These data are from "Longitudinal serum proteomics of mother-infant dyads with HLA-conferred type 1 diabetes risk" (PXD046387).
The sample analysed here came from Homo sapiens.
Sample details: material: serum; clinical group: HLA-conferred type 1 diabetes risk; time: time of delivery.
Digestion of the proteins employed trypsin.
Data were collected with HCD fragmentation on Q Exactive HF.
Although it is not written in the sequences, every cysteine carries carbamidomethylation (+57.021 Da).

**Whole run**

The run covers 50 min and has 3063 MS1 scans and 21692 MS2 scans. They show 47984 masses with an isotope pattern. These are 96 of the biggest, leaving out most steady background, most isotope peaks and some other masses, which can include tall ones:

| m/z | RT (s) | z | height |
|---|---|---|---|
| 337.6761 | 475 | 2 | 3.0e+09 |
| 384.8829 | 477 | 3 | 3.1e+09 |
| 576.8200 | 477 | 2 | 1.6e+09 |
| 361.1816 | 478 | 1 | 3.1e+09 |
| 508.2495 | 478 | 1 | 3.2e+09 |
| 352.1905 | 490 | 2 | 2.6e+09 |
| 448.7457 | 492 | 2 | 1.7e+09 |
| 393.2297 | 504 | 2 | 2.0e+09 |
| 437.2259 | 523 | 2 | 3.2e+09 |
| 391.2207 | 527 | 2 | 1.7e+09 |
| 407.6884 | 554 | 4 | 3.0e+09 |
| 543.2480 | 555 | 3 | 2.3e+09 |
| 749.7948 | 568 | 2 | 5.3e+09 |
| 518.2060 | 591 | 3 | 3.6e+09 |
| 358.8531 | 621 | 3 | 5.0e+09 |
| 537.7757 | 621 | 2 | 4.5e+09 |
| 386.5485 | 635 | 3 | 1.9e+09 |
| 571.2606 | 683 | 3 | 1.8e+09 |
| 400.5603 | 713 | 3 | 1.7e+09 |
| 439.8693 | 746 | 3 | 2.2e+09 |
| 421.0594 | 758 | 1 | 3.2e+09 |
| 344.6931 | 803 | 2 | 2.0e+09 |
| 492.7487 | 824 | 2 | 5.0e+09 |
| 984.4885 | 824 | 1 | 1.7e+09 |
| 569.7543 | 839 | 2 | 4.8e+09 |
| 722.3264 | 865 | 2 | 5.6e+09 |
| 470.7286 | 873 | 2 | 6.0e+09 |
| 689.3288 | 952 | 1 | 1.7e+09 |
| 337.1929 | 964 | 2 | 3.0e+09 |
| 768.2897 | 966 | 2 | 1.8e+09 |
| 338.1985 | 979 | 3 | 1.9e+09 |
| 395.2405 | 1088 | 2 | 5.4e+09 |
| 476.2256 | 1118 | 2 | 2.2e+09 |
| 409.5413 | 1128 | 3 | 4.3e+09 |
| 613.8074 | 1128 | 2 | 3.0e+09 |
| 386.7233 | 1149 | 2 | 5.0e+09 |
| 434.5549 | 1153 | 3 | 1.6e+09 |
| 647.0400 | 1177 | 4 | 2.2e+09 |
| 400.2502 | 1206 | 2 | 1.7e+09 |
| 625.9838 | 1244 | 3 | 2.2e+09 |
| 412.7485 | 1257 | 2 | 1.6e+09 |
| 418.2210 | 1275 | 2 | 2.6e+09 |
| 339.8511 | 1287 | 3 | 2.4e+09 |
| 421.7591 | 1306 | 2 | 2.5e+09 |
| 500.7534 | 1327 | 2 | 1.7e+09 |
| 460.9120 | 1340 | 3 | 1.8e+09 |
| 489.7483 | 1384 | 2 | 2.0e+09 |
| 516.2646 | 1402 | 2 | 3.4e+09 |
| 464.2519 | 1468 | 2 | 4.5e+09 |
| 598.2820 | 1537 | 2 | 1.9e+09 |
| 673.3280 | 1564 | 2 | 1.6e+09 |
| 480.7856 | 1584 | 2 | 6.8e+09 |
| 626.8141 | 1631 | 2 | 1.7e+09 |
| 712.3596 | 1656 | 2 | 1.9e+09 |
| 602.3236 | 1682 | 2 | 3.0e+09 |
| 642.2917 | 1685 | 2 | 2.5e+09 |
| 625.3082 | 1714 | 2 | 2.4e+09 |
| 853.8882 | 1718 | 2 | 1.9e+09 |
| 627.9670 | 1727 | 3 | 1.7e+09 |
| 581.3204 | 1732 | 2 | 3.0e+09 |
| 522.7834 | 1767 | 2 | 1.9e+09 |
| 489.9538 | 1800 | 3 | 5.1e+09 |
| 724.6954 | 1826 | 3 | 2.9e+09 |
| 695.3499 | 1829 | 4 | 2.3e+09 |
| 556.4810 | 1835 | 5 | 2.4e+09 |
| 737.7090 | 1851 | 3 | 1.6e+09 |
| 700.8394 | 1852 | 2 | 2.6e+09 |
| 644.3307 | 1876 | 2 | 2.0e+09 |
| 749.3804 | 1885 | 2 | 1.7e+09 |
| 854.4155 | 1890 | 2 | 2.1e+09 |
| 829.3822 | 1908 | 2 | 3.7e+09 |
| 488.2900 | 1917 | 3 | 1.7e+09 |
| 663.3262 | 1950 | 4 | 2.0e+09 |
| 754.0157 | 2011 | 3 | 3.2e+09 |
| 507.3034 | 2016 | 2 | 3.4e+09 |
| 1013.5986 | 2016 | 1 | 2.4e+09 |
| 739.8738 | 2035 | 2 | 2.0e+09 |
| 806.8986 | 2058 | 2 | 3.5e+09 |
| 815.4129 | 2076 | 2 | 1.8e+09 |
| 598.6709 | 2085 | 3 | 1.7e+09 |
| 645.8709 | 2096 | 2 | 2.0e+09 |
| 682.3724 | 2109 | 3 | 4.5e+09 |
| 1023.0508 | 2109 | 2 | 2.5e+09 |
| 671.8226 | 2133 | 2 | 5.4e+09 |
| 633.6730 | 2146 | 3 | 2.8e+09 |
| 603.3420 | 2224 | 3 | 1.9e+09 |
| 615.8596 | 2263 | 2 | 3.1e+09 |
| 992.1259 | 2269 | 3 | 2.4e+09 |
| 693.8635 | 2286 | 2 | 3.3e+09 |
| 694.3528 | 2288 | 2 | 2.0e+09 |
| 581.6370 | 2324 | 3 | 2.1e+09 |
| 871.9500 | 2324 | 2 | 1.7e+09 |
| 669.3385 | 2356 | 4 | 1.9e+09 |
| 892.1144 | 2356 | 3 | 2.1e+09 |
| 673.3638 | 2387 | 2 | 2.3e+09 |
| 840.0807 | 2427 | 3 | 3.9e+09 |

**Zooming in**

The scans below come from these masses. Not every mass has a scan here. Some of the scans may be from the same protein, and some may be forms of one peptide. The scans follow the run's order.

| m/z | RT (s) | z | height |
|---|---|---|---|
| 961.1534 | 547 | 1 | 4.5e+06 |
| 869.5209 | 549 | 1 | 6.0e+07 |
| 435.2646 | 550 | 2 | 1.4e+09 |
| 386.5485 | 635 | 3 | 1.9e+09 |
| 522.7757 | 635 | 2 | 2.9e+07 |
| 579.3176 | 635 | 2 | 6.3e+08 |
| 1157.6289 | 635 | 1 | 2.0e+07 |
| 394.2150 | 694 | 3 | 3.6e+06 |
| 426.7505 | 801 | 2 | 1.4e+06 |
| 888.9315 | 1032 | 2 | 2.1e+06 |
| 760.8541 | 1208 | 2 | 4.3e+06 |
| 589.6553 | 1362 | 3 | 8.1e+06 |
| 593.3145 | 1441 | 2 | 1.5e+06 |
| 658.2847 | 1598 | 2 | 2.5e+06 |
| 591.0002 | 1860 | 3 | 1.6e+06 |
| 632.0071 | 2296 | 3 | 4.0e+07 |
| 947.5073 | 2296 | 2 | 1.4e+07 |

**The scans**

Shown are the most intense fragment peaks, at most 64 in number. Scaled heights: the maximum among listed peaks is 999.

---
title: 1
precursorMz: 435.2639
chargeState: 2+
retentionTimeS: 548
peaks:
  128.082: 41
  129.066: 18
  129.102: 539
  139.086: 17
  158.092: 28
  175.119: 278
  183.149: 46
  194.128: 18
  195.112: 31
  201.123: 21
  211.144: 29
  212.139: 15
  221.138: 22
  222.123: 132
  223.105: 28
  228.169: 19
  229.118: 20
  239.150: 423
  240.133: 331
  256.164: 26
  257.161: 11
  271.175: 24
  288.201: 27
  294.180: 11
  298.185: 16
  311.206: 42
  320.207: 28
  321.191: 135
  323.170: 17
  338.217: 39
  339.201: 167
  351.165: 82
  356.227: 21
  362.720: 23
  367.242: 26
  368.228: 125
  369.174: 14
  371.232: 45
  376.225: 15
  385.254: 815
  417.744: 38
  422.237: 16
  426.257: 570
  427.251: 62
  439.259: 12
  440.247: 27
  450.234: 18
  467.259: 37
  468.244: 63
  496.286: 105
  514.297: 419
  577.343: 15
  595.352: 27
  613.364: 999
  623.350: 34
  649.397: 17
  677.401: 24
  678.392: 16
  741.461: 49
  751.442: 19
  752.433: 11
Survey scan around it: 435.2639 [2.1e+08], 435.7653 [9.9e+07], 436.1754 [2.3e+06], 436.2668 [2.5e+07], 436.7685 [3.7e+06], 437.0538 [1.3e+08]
Peak labels: 175.12 -> y1, 288.20 -> y2, 385.25 -> y3, 514.30 -> y4, 613.36 -> y5, 741.46 -> y6, 371.23 -> y6++, 257.16 -> b2, 356.23 -> b3, 158.09 -> y1-NH3, 271.18 -> y2-NH3, 367.24 -> y3-H2O, 368.23 -> y3-NH3, 496.29 -> y4-H2O, 595.35 -> y5-H2O, 362.72 -> y6-NH3++, 239.15 -> b2-H2O, 240.13 -> b2-NH3, 338.22 -> b3-H2O, 339.20 -> b3-NH3, 467.26 -> b4-H2O, 468.24 -> b4-NH3, 677.40 -> b6-H2O, 426.26 -> precursor-H2O++, 183.15 -> PL-CO internal, 201.12 -> VE-CO internal, 211.14 -> PL internal, 228.17 -> KV internal, 229.12 -> VE internal
Best hit: QKVEPLR (0.99)
Protein: Apolipoprotein A-I (APOA1, P02647)

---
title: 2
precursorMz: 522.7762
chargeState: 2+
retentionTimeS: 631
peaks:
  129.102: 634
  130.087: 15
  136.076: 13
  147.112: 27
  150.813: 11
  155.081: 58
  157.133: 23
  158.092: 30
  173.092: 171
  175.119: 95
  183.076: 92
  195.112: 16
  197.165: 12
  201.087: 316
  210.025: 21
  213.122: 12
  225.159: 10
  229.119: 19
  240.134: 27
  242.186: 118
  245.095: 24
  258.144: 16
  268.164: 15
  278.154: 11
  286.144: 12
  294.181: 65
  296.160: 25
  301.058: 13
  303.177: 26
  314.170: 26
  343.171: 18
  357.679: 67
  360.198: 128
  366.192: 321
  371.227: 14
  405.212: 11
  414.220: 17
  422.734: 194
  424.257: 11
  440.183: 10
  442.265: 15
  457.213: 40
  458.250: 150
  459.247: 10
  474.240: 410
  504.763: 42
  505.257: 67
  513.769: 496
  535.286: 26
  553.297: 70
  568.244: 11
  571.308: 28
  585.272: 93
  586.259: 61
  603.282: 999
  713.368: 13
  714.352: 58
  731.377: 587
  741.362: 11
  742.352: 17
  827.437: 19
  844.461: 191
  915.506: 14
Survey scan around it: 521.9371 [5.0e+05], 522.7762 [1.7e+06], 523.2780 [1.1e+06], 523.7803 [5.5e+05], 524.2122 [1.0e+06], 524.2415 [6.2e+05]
Peak labels: 175.12 -> y1, 303.18 -> y3, 360.20 -> y4, 474.24 -> y5, 603.28 -> y6, 731.38 -> y7, 366.19 -> y7++, 844.46 -> y8, 422.73 -> y8++, 915.51 -> y9, 458.25 -> y9++, 201.09 -> b2, 314.17 -> b3, 442.27 -> b4, 571.31 -> b5, 158.09 -> y1-NH3, 343.17 -> y4-NH3, 457.21 -> y5-NH3, 585.27 -> y6-H2O, 586.26 -> y6-NH3, 713.37 -> y7-H2O, 714.35 -> y7-NH3, 357.68 -> y7-NH3++, 827.44 -> y8-NH3, 414.22 -> y8-NH3++, 183.08 -> b2-H2O, 296.16 -> b3-H2O, 424.26 -> b4-H2O, 553.30 -> b5-H2O, 173.09 -> a2, 513.77 -> precursor-H2O++, 240.13 -> KE-H2O internal, 242.19 -> LK internal, 258.14 -> KE internal, 371.23 -> LKE internal
Best hit: EALKENGGAR (0.99)
Protein: Apolipoprotein A-I (APOA1, P02647)

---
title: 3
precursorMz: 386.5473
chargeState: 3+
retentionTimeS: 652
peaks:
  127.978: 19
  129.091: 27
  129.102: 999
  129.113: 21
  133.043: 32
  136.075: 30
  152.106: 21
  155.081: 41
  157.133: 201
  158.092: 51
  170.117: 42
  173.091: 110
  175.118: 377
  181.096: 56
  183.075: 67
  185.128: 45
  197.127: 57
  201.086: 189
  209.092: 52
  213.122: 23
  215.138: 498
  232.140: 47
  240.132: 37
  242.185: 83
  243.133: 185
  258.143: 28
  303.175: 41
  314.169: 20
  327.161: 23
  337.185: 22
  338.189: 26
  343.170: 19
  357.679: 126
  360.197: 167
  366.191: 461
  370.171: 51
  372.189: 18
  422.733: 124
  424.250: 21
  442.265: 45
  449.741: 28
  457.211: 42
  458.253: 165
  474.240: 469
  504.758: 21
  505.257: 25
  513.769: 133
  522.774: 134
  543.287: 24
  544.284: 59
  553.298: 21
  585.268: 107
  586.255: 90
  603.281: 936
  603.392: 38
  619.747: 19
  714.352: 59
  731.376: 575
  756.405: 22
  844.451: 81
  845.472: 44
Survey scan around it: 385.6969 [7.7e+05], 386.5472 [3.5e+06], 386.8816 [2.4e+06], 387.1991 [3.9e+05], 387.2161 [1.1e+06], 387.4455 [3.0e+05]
Compared with scan 2, this peptide measures about 113.08 Da heavier. The two peak together, so the shorter may have broken off the longer in the ion source. Shared peaks include scan 2's y4, y5, y6, y7, y7++, y8, y8++ and y9++. Shifted by that mass: scan 2's b2 to 314.17 (b3 here).
Peak labels: 175.12 -> y1, 303.18 -> y3, 360.20 -> y4, 474.24 -> y5, 603.28 -> y6, 731.38 -> y7, 366.19 -> y7++, 844.45 -> y8, 422.73 -> y8++, 458.25 -> y9++, 522.77 -> y10++, 243.13 -> b2, 314.17 -> b3, 158.09 -> y1-NH3, 343.17 -> y4-NH3, 457.21 -> y5-NH3, 585.27 -> y6-H2O, 586.26 -> y6-NH3, 714.35 -> y7-NH3, 357.68 -> y7-NH3++, 449.74 -> y9-NH3++, 513.77 -> y10-H2O++, 215.14 -> a2, 157.13 -> AL-CO internal, 173.09 -> EA-CO internal, 183.08 -> EA-H2O internal, 185.13 -> AL internal, 201.09 -> EA internal, 240.13 -> KE-H2O internal, 242.19 -> LK internal, 258.14 -> KE internal, 442.27 -> EALK internal, 129.11 -> immonium R
Best hit: LEALKENGGAR (0.99)
Protein: Apolipoprotein A-I (APOA1, P02647)

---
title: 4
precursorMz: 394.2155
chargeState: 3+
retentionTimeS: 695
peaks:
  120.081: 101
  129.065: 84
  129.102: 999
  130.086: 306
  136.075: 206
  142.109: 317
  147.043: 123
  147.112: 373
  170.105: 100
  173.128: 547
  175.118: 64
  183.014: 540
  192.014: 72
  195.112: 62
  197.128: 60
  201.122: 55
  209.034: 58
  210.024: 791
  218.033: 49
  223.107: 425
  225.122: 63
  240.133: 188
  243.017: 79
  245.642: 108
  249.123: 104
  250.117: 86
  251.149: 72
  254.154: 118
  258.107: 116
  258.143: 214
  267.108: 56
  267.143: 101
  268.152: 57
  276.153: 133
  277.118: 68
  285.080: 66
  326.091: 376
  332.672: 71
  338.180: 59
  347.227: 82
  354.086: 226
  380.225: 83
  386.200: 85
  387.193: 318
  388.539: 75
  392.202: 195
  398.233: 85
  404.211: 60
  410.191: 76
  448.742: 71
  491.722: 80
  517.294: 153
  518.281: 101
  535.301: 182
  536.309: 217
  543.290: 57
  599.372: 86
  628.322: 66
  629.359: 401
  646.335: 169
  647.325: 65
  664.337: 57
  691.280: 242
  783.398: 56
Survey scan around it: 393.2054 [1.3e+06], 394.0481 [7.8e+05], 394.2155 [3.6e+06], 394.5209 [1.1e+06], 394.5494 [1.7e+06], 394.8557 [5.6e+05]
Peak labels: 147.11 -> y1, 276.15 -> y2, 404.21 -> y3, 517.29 -> y4, 646.34 -> y5, 783.40 -> y6, 392.20 -> y6++, 448.74 -> y7++, 398.23 -> b3, 535.30 -> b4, 268.15 -> b4++, 664.34 -> b5, 332.67 -> b5++, 129.10 -> y1-H2O, 130.09 -> y1-NH3, 258.14 -> y2-H2O, 386.20 -> y3-H2O, 628.32 -> y5-H2O, 267.14 -> b2-H2O, 380.23 -> b3-H2O, 129.07 -> a1, 388.54 -> precursor-NH3+++
Best hit: (+27.99)-QKLHELQEK (0.85)
Protein: Apolipoprotein A-I (APOA1, P02647)

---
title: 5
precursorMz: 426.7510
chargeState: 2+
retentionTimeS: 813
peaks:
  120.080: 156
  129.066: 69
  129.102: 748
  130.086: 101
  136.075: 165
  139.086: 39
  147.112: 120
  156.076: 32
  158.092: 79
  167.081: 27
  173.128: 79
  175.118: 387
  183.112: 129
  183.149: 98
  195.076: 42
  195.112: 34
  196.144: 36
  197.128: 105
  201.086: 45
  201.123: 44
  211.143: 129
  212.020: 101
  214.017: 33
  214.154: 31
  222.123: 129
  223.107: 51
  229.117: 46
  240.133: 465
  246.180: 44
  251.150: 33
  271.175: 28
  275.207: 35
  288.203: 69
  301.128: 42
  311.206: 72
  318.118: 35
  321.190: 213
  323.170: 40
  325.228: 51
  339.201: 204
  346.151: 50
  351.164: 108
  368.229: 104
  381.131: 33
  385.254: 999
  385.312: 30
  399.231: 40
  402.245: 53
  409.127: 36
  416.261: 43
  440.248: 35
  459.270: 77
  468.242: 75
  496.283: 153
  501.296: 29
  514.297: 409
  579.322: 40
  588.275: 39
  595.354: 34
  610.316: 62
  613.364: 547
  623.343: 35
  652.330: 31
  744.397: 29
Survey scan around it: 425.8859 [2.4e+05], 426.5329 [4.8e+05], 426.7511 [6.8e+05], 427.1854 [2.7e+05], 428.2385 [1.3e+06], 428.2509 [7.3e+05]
Compared with scan 1, the neutral mass is about 17.03 Da lighter. The peaks in common include scan 1's y1, y2, y3, y4 and y5. Shifted by that mass: scan 1's b2 to 240.13, b3 to 339.20.
Peak labels: 175.12 -> y1, 288.20 -> y2, 385.25 -> y3, 514.30 -> y4, 613.36 -> y5, 240.13 -> b2, 339.20 -> b3, 468.24 -> b4, 158.09 -> y1-NH3, 271.18 -> y2-NH3, 368.23 -> y3-NH3, 496.28 -> y4-H2O, 595.35 -> y5-H2O, 222.12 -> b2-H2O, 223.11 -> b2-NH3, 321.19 -> b3-H2O, 311.21 -> a3, 440.25 -> a4, 183.15 -> PL-CO internal, 201.12 -> VE-CO internal, 211.14 -> PL internal, 229.12 -> VE internal
Best hit: (-17.03)-QKVEPLR (0.99)
Protein: Apolipoprotein A-I (APOA1, P02647)

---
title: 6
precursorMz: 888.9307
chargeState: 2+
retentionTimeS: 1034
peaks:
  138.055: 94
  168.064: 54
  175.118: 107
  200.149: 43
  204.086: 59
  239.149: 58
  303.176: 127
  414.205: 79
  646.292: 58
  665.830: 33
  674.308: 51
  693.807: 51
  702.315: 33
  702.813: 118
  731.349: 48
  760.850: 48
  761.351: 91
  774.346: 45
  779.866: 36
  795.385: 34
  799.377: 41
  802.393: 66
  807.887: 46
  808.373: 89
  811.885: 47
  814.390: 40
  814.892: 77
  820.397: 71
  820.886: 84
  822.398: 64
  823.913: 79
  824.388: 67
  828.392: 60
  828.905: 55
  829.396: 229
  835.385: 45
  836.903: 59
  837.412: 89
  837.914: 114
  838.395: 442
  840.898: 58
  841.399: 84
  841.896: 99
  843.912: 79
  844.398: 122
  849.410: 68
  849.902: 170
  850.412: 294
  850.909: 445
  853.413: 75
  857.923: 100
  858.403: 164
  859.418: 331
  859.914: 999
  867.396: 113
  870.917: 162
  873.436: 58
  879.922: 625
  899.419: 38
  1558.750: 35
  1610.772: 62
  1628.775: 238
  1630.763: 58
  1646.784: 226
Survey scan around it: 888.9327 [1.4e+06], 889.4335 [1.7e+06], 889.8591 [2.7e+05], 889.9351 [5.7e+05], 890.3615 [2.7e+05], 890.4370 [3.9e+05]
Peak labels: 175.12 -> y1, 303.18 -> y3, 802.39 -> y7, 873.44 -> y8, 760.85 -> y13++, 414.21 -> y4-H2O, 702.32 -> y12-H2O++, 1630.76 -> y14-H2O, 239.15 -> b2-H2O, 879.92 -> precursor-H2O++
Best hit: QKVEPLRAELQEGAR, carrying an iron(III) ion in place of three protons (+52.911 Da) at an undetermined site (0.40)
Protein: Apolipoprotein A-I (APOA1, P02647), if the peptide is right

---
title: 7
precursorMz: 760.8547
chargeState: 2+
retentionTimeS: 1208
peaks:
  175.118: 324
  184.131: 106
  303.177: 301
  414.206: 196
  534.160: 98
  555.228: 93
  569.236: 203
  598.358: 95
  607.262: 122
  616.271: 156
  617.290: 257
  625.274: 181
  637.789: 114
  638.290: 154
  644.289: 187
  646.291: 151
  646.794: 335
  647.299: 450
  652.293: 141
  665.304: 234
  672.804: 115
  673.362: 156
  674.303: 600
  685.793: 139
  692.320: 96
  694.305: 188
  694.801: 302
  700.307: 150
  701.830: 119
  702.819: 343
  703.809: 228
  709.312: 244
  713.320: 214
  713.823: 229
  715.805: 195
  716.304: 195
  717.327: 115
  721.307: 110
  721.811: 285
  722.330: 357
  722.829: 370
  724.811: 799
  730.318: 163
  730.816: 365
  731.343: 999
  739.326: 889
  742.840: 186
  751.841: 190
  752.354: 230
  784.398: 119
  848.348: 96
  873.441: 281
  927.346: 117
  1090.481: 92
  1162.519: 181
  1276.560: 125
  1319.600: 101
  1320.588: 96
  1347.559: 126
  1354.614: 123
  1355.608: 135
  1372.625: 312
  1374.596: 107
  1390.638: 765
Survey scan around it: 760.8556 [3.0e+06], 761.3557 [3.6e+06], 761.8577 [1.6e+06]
Peak labels: 175.12 -> y1, 303.18 -> y3, 673.36 -> y6, 646.79 -> y11++, 848.35 -> b7, 638.29 -> b11++, 414.21 -> y4-H2O, 637.79 -> y11-H2O++, 702.82 -> y12-NH3++, 751.84 -> precursor-H2O++, 752.35 -> precursor-NH3++, 647.30 -> y11++ M+1
Best hit: VEPLRAELQEGAR with an iron(III) ion in place of three protons (+52.911 Da); the site is not settled (0.35)
Protein: Apolipoprotein A-I (APOA1, P02647), if the peptide is right

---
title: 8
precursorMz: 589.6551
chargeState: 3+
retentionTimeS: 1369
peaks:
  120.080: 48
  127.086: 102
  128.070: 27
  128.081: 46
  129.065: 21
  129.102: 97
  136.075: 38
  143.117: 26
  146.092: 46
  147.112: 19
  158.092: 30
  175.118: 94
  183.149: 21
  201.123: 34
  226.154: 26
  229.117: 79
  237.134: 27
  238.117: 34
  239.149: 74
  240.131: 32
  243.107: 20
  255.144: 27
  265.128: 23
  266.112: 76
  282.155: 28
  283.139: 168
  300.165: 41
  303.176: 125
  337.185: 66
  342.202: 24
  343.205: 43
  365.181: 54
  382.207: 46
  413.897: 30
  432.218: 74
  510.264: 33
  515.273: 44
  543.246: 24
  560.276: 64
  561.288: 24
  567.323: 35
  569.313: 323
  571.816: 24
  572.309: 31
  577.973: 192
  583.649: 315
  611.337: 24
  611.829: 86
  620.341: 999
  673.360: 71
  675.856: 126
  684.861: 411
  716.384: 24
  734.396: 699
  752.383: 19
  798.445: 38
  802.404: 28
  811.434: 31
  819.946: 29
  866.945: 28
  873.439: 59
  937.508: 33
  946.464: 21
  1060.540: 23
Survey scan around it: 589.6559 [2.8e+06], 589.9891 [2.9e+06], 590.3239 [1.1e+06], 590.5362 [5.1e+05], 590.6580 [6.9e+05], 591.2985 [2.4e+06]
Peak labels: 175.12 -> y1, 303.18 -> y3, 432.22 -> y4, 560.28 -> y5, 673.36 -> y6, 337.19 -> y6++, 802.40 -> y7, 873.44 -> y8, 515.27 -> y9++, 571.82 -> y10++, 620.34 -> y11++, 684.86 -> y12++, 734.40 -> y13++, 819.95 -> y14++, 300.17 -> b2, 158.09 -> y1-NH3, 543.25 -> y5-NH3, 611.34 -> y11-H2O++, 611.83 -> y11-NH3++, 675.86 -> y12-H2O++, 811.43 -> y14-NH3++, 282.16 -> b2-H2O, 283.14 -> b2-NH3, 382.21 -> b3-NH3, 510.26 -> b4-H2O, 583.65 -> precursor-H2O+++, 129.07 -> GA internal, 201.12 -> VE-CO internal, 229.12 -> VE internal, 567.32 -> PLRAE internal
Best hit: QK(+43.01)VEPLRAELQEGAR (0.65); else (+43.01)-QKVEPLRAELQEGAR (0.25)
Protein: Apolipoprotein A-I (APOA1, P02647)

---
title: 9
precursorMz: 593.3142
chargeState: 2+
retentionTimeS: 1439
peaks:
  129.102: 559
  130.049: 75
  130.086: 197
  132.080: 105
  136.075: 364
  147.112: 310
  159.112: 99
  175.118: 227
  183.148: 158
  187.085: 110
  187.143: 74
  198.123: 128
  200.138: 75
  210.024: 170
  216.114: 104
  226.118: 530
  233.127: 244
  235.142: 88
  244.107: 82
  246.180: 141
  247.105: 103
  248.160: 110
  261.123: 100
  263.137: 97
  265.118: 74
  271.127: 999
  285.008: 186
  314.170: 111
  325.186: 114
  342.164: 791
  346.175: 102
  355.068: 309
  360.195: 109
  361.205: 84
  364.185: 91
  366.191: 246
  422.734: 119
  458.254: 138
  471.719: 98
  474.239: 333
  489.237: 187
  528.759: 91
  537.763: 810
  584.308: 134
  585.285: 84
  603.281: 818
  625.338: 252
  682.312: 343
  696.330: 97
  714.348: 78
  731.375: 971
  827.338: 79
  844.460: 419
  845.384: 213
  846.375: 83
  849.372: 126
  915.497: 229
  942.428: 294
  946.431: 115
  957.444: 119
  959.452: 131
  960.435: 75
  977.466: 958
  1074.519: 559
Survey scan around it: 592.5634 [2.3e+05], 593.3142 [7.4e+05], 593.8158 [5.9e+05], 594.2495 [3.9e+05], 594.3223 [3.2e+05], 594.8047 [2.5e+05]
Compared with scan 3, the neutral mass is about 27.99 Da heavier. Shared peaks include scan 3's y4, y5, y6, y7, y7++, y8, y8++ and y9++. Shifted by that mass: scan 3's b2 to 271.13, b3 to 342.16.
Peak labels: 175.12 -> y1, 360.20 -> y4, 474.24 -> y5, 603.28 -> y6, 731.38 -> y7, 366.19 -> y7++, 844.46 -> y8, 422.73 -> y8++, 915.50 -> y9, 458.25 -> y9++, 271.13 -> b2, 342.16 -> b3, 714.35 -> y7-NH3, 314.17 -> a3, 584.31 -> precursor-H2O++
Best hit: (+27.99)-LEALKENGGAR (0.85)
Protein: Apolipoprotein A-I (APOA1, P02647)

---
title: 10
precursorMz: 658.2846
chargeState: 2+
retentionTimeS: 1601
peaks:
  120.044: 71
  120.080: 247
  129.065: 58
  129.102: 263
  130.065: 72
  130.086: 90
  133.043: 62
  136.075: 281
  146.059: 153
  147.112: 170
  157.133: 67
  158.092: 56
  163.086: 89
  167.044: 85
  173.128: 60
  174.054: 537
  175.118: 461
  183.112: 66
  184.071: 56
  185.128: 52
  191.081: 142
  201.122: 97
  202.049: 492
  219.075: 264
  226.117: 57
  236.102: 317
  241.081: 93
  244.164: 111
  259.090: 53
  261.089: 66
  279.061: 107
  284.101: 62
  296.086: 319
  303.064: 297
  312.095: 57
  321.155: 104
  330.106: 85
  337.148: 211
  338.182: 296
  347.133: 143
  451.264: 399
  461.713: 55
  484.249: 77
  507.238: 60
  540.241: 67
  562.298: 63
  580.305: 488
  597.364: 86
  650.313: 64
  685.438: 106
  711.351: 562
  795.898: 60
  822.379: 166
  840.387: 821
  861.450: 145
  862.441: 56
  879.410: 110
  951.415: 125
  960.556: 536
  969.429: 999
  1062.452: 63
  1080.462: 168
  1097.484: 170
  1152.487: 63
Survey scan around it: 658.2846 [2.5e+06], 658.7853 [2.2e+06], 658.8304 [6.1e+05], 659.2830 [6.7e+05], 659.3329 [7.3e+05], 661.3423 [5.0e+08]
Peak labels: 175.12 -> y1, 338.18 -> y2, 451.26 -> y3, 580.31 -> y4, 711.35 -> y5, 840.39 -> y6, 969.43 -> y7, 1097.48 -> y8, 347.13 -> b2, 158.09 -> y1-NH3, 321.16 -> y2-NH3, 562.30 -> y4-H2O, 822.38 -> y6-H2O, 951.42 -> y7-H2O, 1080.46 -> y8-NH3, 540.24 -> y8-H2O++, 330.11 -> b2-NH3, 191.08 -> a1, 241.08 -> EE-H2O internal, 259.09 -> EE internal, 261.09 -> EM internal, 136.08 -> immonium Y
Best hit: W(+31.99)QEEMELYR (0.90)
Protein: Apolipoprotein A-I (APOA1, P02647)

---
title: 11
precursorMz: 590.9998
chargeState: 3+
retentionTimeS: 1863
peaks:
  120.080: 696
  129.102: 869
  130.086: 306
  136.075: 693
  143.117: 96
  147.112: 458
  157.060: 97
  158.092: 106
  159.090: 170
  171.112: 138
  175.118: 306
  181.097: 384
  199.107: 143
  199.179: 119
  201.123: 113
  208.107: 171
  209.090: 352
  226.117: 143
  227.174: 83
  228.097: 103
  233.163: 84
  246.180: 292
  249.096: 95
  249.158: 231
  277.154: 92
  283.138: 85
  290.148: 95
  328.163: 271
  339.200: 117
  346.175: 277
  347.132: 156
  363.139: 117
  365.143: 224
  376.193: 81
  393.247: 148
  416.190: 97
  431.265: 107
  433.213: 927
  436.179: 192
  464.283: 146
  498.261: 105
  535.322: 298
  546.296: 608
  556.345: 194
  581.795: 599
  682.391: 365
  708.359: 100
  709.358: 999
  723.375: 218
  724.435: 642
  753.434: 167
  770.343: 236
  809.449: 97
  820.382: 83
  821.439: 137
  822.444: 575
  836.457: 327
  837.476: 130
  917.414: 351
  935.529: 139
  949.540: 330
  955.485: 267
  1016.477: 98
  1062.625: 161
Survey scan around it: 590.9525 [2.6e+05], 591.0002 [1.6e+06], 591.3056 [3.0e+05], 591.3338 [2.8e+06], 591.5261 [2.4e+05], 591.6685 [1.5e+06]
Peak labels: 175.12 -> y1, 376.19 -> y3, 433.21 -> y4, 546.30 -> y5, 709.36 -> y6, 822.44 -> y7, 935.53 -> y8, 498.26 -> b5, 723.38 -> b7, 836.46 -> b8, 949.54 -> b9, 1062.63 -> b10, 158.09 -> y1-NH3, 416.19 -> y4-NH3, 208.11 -> y4-H2O++, 346.18 -> y6-H2O++, 283.14 -> PGQ internal, 339.20 -> PQL internal, 136.08 -> immonium Y
Best hit: KPGQSPQLLIYLGSNR (0.99)
Protein: Immunoglobulin kappa variable 2D-28 (IGKV2D-28, P01615)

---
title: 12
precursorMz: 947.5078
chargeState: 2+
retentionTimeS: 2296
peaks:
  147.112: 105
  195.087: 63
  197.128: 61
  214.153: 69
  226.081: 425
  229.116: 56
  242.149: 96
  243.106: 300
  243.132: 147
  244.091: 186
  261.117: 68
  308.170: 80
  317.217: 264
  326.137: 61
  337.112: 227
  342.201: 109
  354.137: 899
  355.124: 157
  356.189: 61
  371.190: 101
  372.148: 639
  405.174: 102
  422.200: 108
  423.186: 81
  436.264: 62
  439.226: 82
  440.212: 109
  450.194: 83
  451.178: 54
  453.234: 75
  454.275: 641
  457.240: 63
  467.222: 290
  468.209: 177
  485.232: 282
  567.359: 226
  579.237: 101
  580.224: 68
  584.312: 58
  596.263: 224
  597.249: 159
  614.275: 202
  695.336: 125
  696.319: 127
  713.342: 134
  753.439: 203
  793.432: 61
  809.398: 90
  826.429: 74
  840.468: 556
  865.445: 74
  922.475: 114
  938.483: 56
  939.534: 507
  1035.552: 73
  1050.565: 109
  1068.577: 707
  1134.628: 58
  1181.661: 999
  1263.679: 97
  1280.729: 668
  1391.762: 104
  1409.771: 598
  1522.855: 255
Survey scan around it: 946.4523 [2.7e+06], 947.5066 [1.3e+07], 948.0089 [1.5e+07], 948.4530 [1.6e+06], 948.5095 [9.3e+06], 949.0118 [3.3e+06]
Peak labels: 147.11 -> y1, 317.22 -> y3, 454.28 -> y4, 567.36 -> y5, 753.44 -> y6, 840.47 -> y7, 939.53 -> y8, 1068.58 -> y9, 1181.66 -> y10, 1280.73 -> y11, 1409.77 -> y12, 1522.86 -> y13, 244.09 -> b2, 372.15 -> b3, 485.23 -> b4, 614.28 -> b5, 713.34 -> b6, 826.43 -> b7, 436.26 -> y4-H2O, 1050.57 -> y9-H2O, 1391.76 -> y12-H2O, 226.08 -> b2-H2O, 354.14 -> b3-H2O, 355.12 -> b3-NH3, 467.22 -> b4-H2O, 468.21 -> b4-NH3, 596.26 -> b5-H2O, 597.25 -> b5-NH3, 695.34 -> b6-H2O, 696.32 -> b6-NH3, 809.40 -> b7-NH3, 865.45 -> b15-H2O++, 457.24 -> a4, 195.09 -> HG internal, 214.15 -> QL-CO internal, 229.12 -> EV internal, 242.15 -> QL internal, 243.11 -> NQ internal, 243.13 -> LE internal, 308.17 -> LHG internal, 342.20 -> LEV internal, 356.19 -> NQL internal, 371.19 -> QLE internal
Best hit: ENQLEVLEVSWLHGLK (0.99)
Protein: Leucine-rich alpha-2-glycoprotein (LRG1, P02750)

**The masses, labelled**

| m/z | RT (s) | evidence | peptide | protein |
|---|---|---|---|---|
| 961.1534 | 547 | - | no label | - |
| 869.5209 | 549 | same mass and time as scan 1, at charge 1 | QKVEPLR | APOA1 |
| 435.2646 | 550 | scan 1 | QKVEPLR | APOA1 |
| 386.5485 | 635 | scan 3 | LEALKENGGAR | APOA1 |
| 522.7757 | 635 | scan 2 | EALKENGGAR | APOA1 |
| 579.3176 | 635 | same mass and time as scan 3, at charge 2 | LEALKENGGAR | APOA1 |
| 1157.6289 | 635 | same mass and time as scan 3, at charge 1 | LEALKENGGAR | APOA1 |
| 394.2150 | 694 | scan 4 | (+27.99)-QKLHELQEK | APOA1 |
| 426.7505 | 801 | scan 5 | (-17.03)-QKVEPLR | APOA1 |
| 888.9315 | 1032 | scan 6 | QKVEPLRAELQEGAR with an iron(III) ion in place of three protons (+52.911 Da); the site is not settled (only a guess) | APOA1, if the peptide is right |
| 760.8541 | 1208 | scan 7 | VEPLRAELQEGAR with an iron(III) ion in place of three protons (+52.911 Da) (unlocalised) (only a guess) | APOA1, if the peptide is right |
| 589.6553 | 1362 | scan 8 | QK(+43.01)VEPLRAELQEGAR (site uncertain) | APOA1 |
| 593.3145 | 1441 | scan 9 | (+27.99)-LEALKENGGAR | APOA1 |
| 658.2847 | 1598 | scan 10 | W(+31.99)QEEMELYR | APOA1 |
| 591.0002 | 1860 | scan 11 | KPGQSPQLLIYLGSNR | IGKV2D-28 |
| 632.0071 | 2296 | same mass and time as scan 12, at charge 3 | ENQLEVLEVSWLHGLK | LRG1 |
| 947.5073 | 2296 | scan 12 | ENQLEVLEVSWLHGLK | LRG1 |

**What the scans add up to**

- Scans 1, 2, 3, 4, 5, 8, 9 and 10: 6 peptides of Apolipoprotein A-I (APOA1, P02647). These scans cover residues 132-164 and 202-212 of its 267 residues. Scans 6 and 7 may belong here too.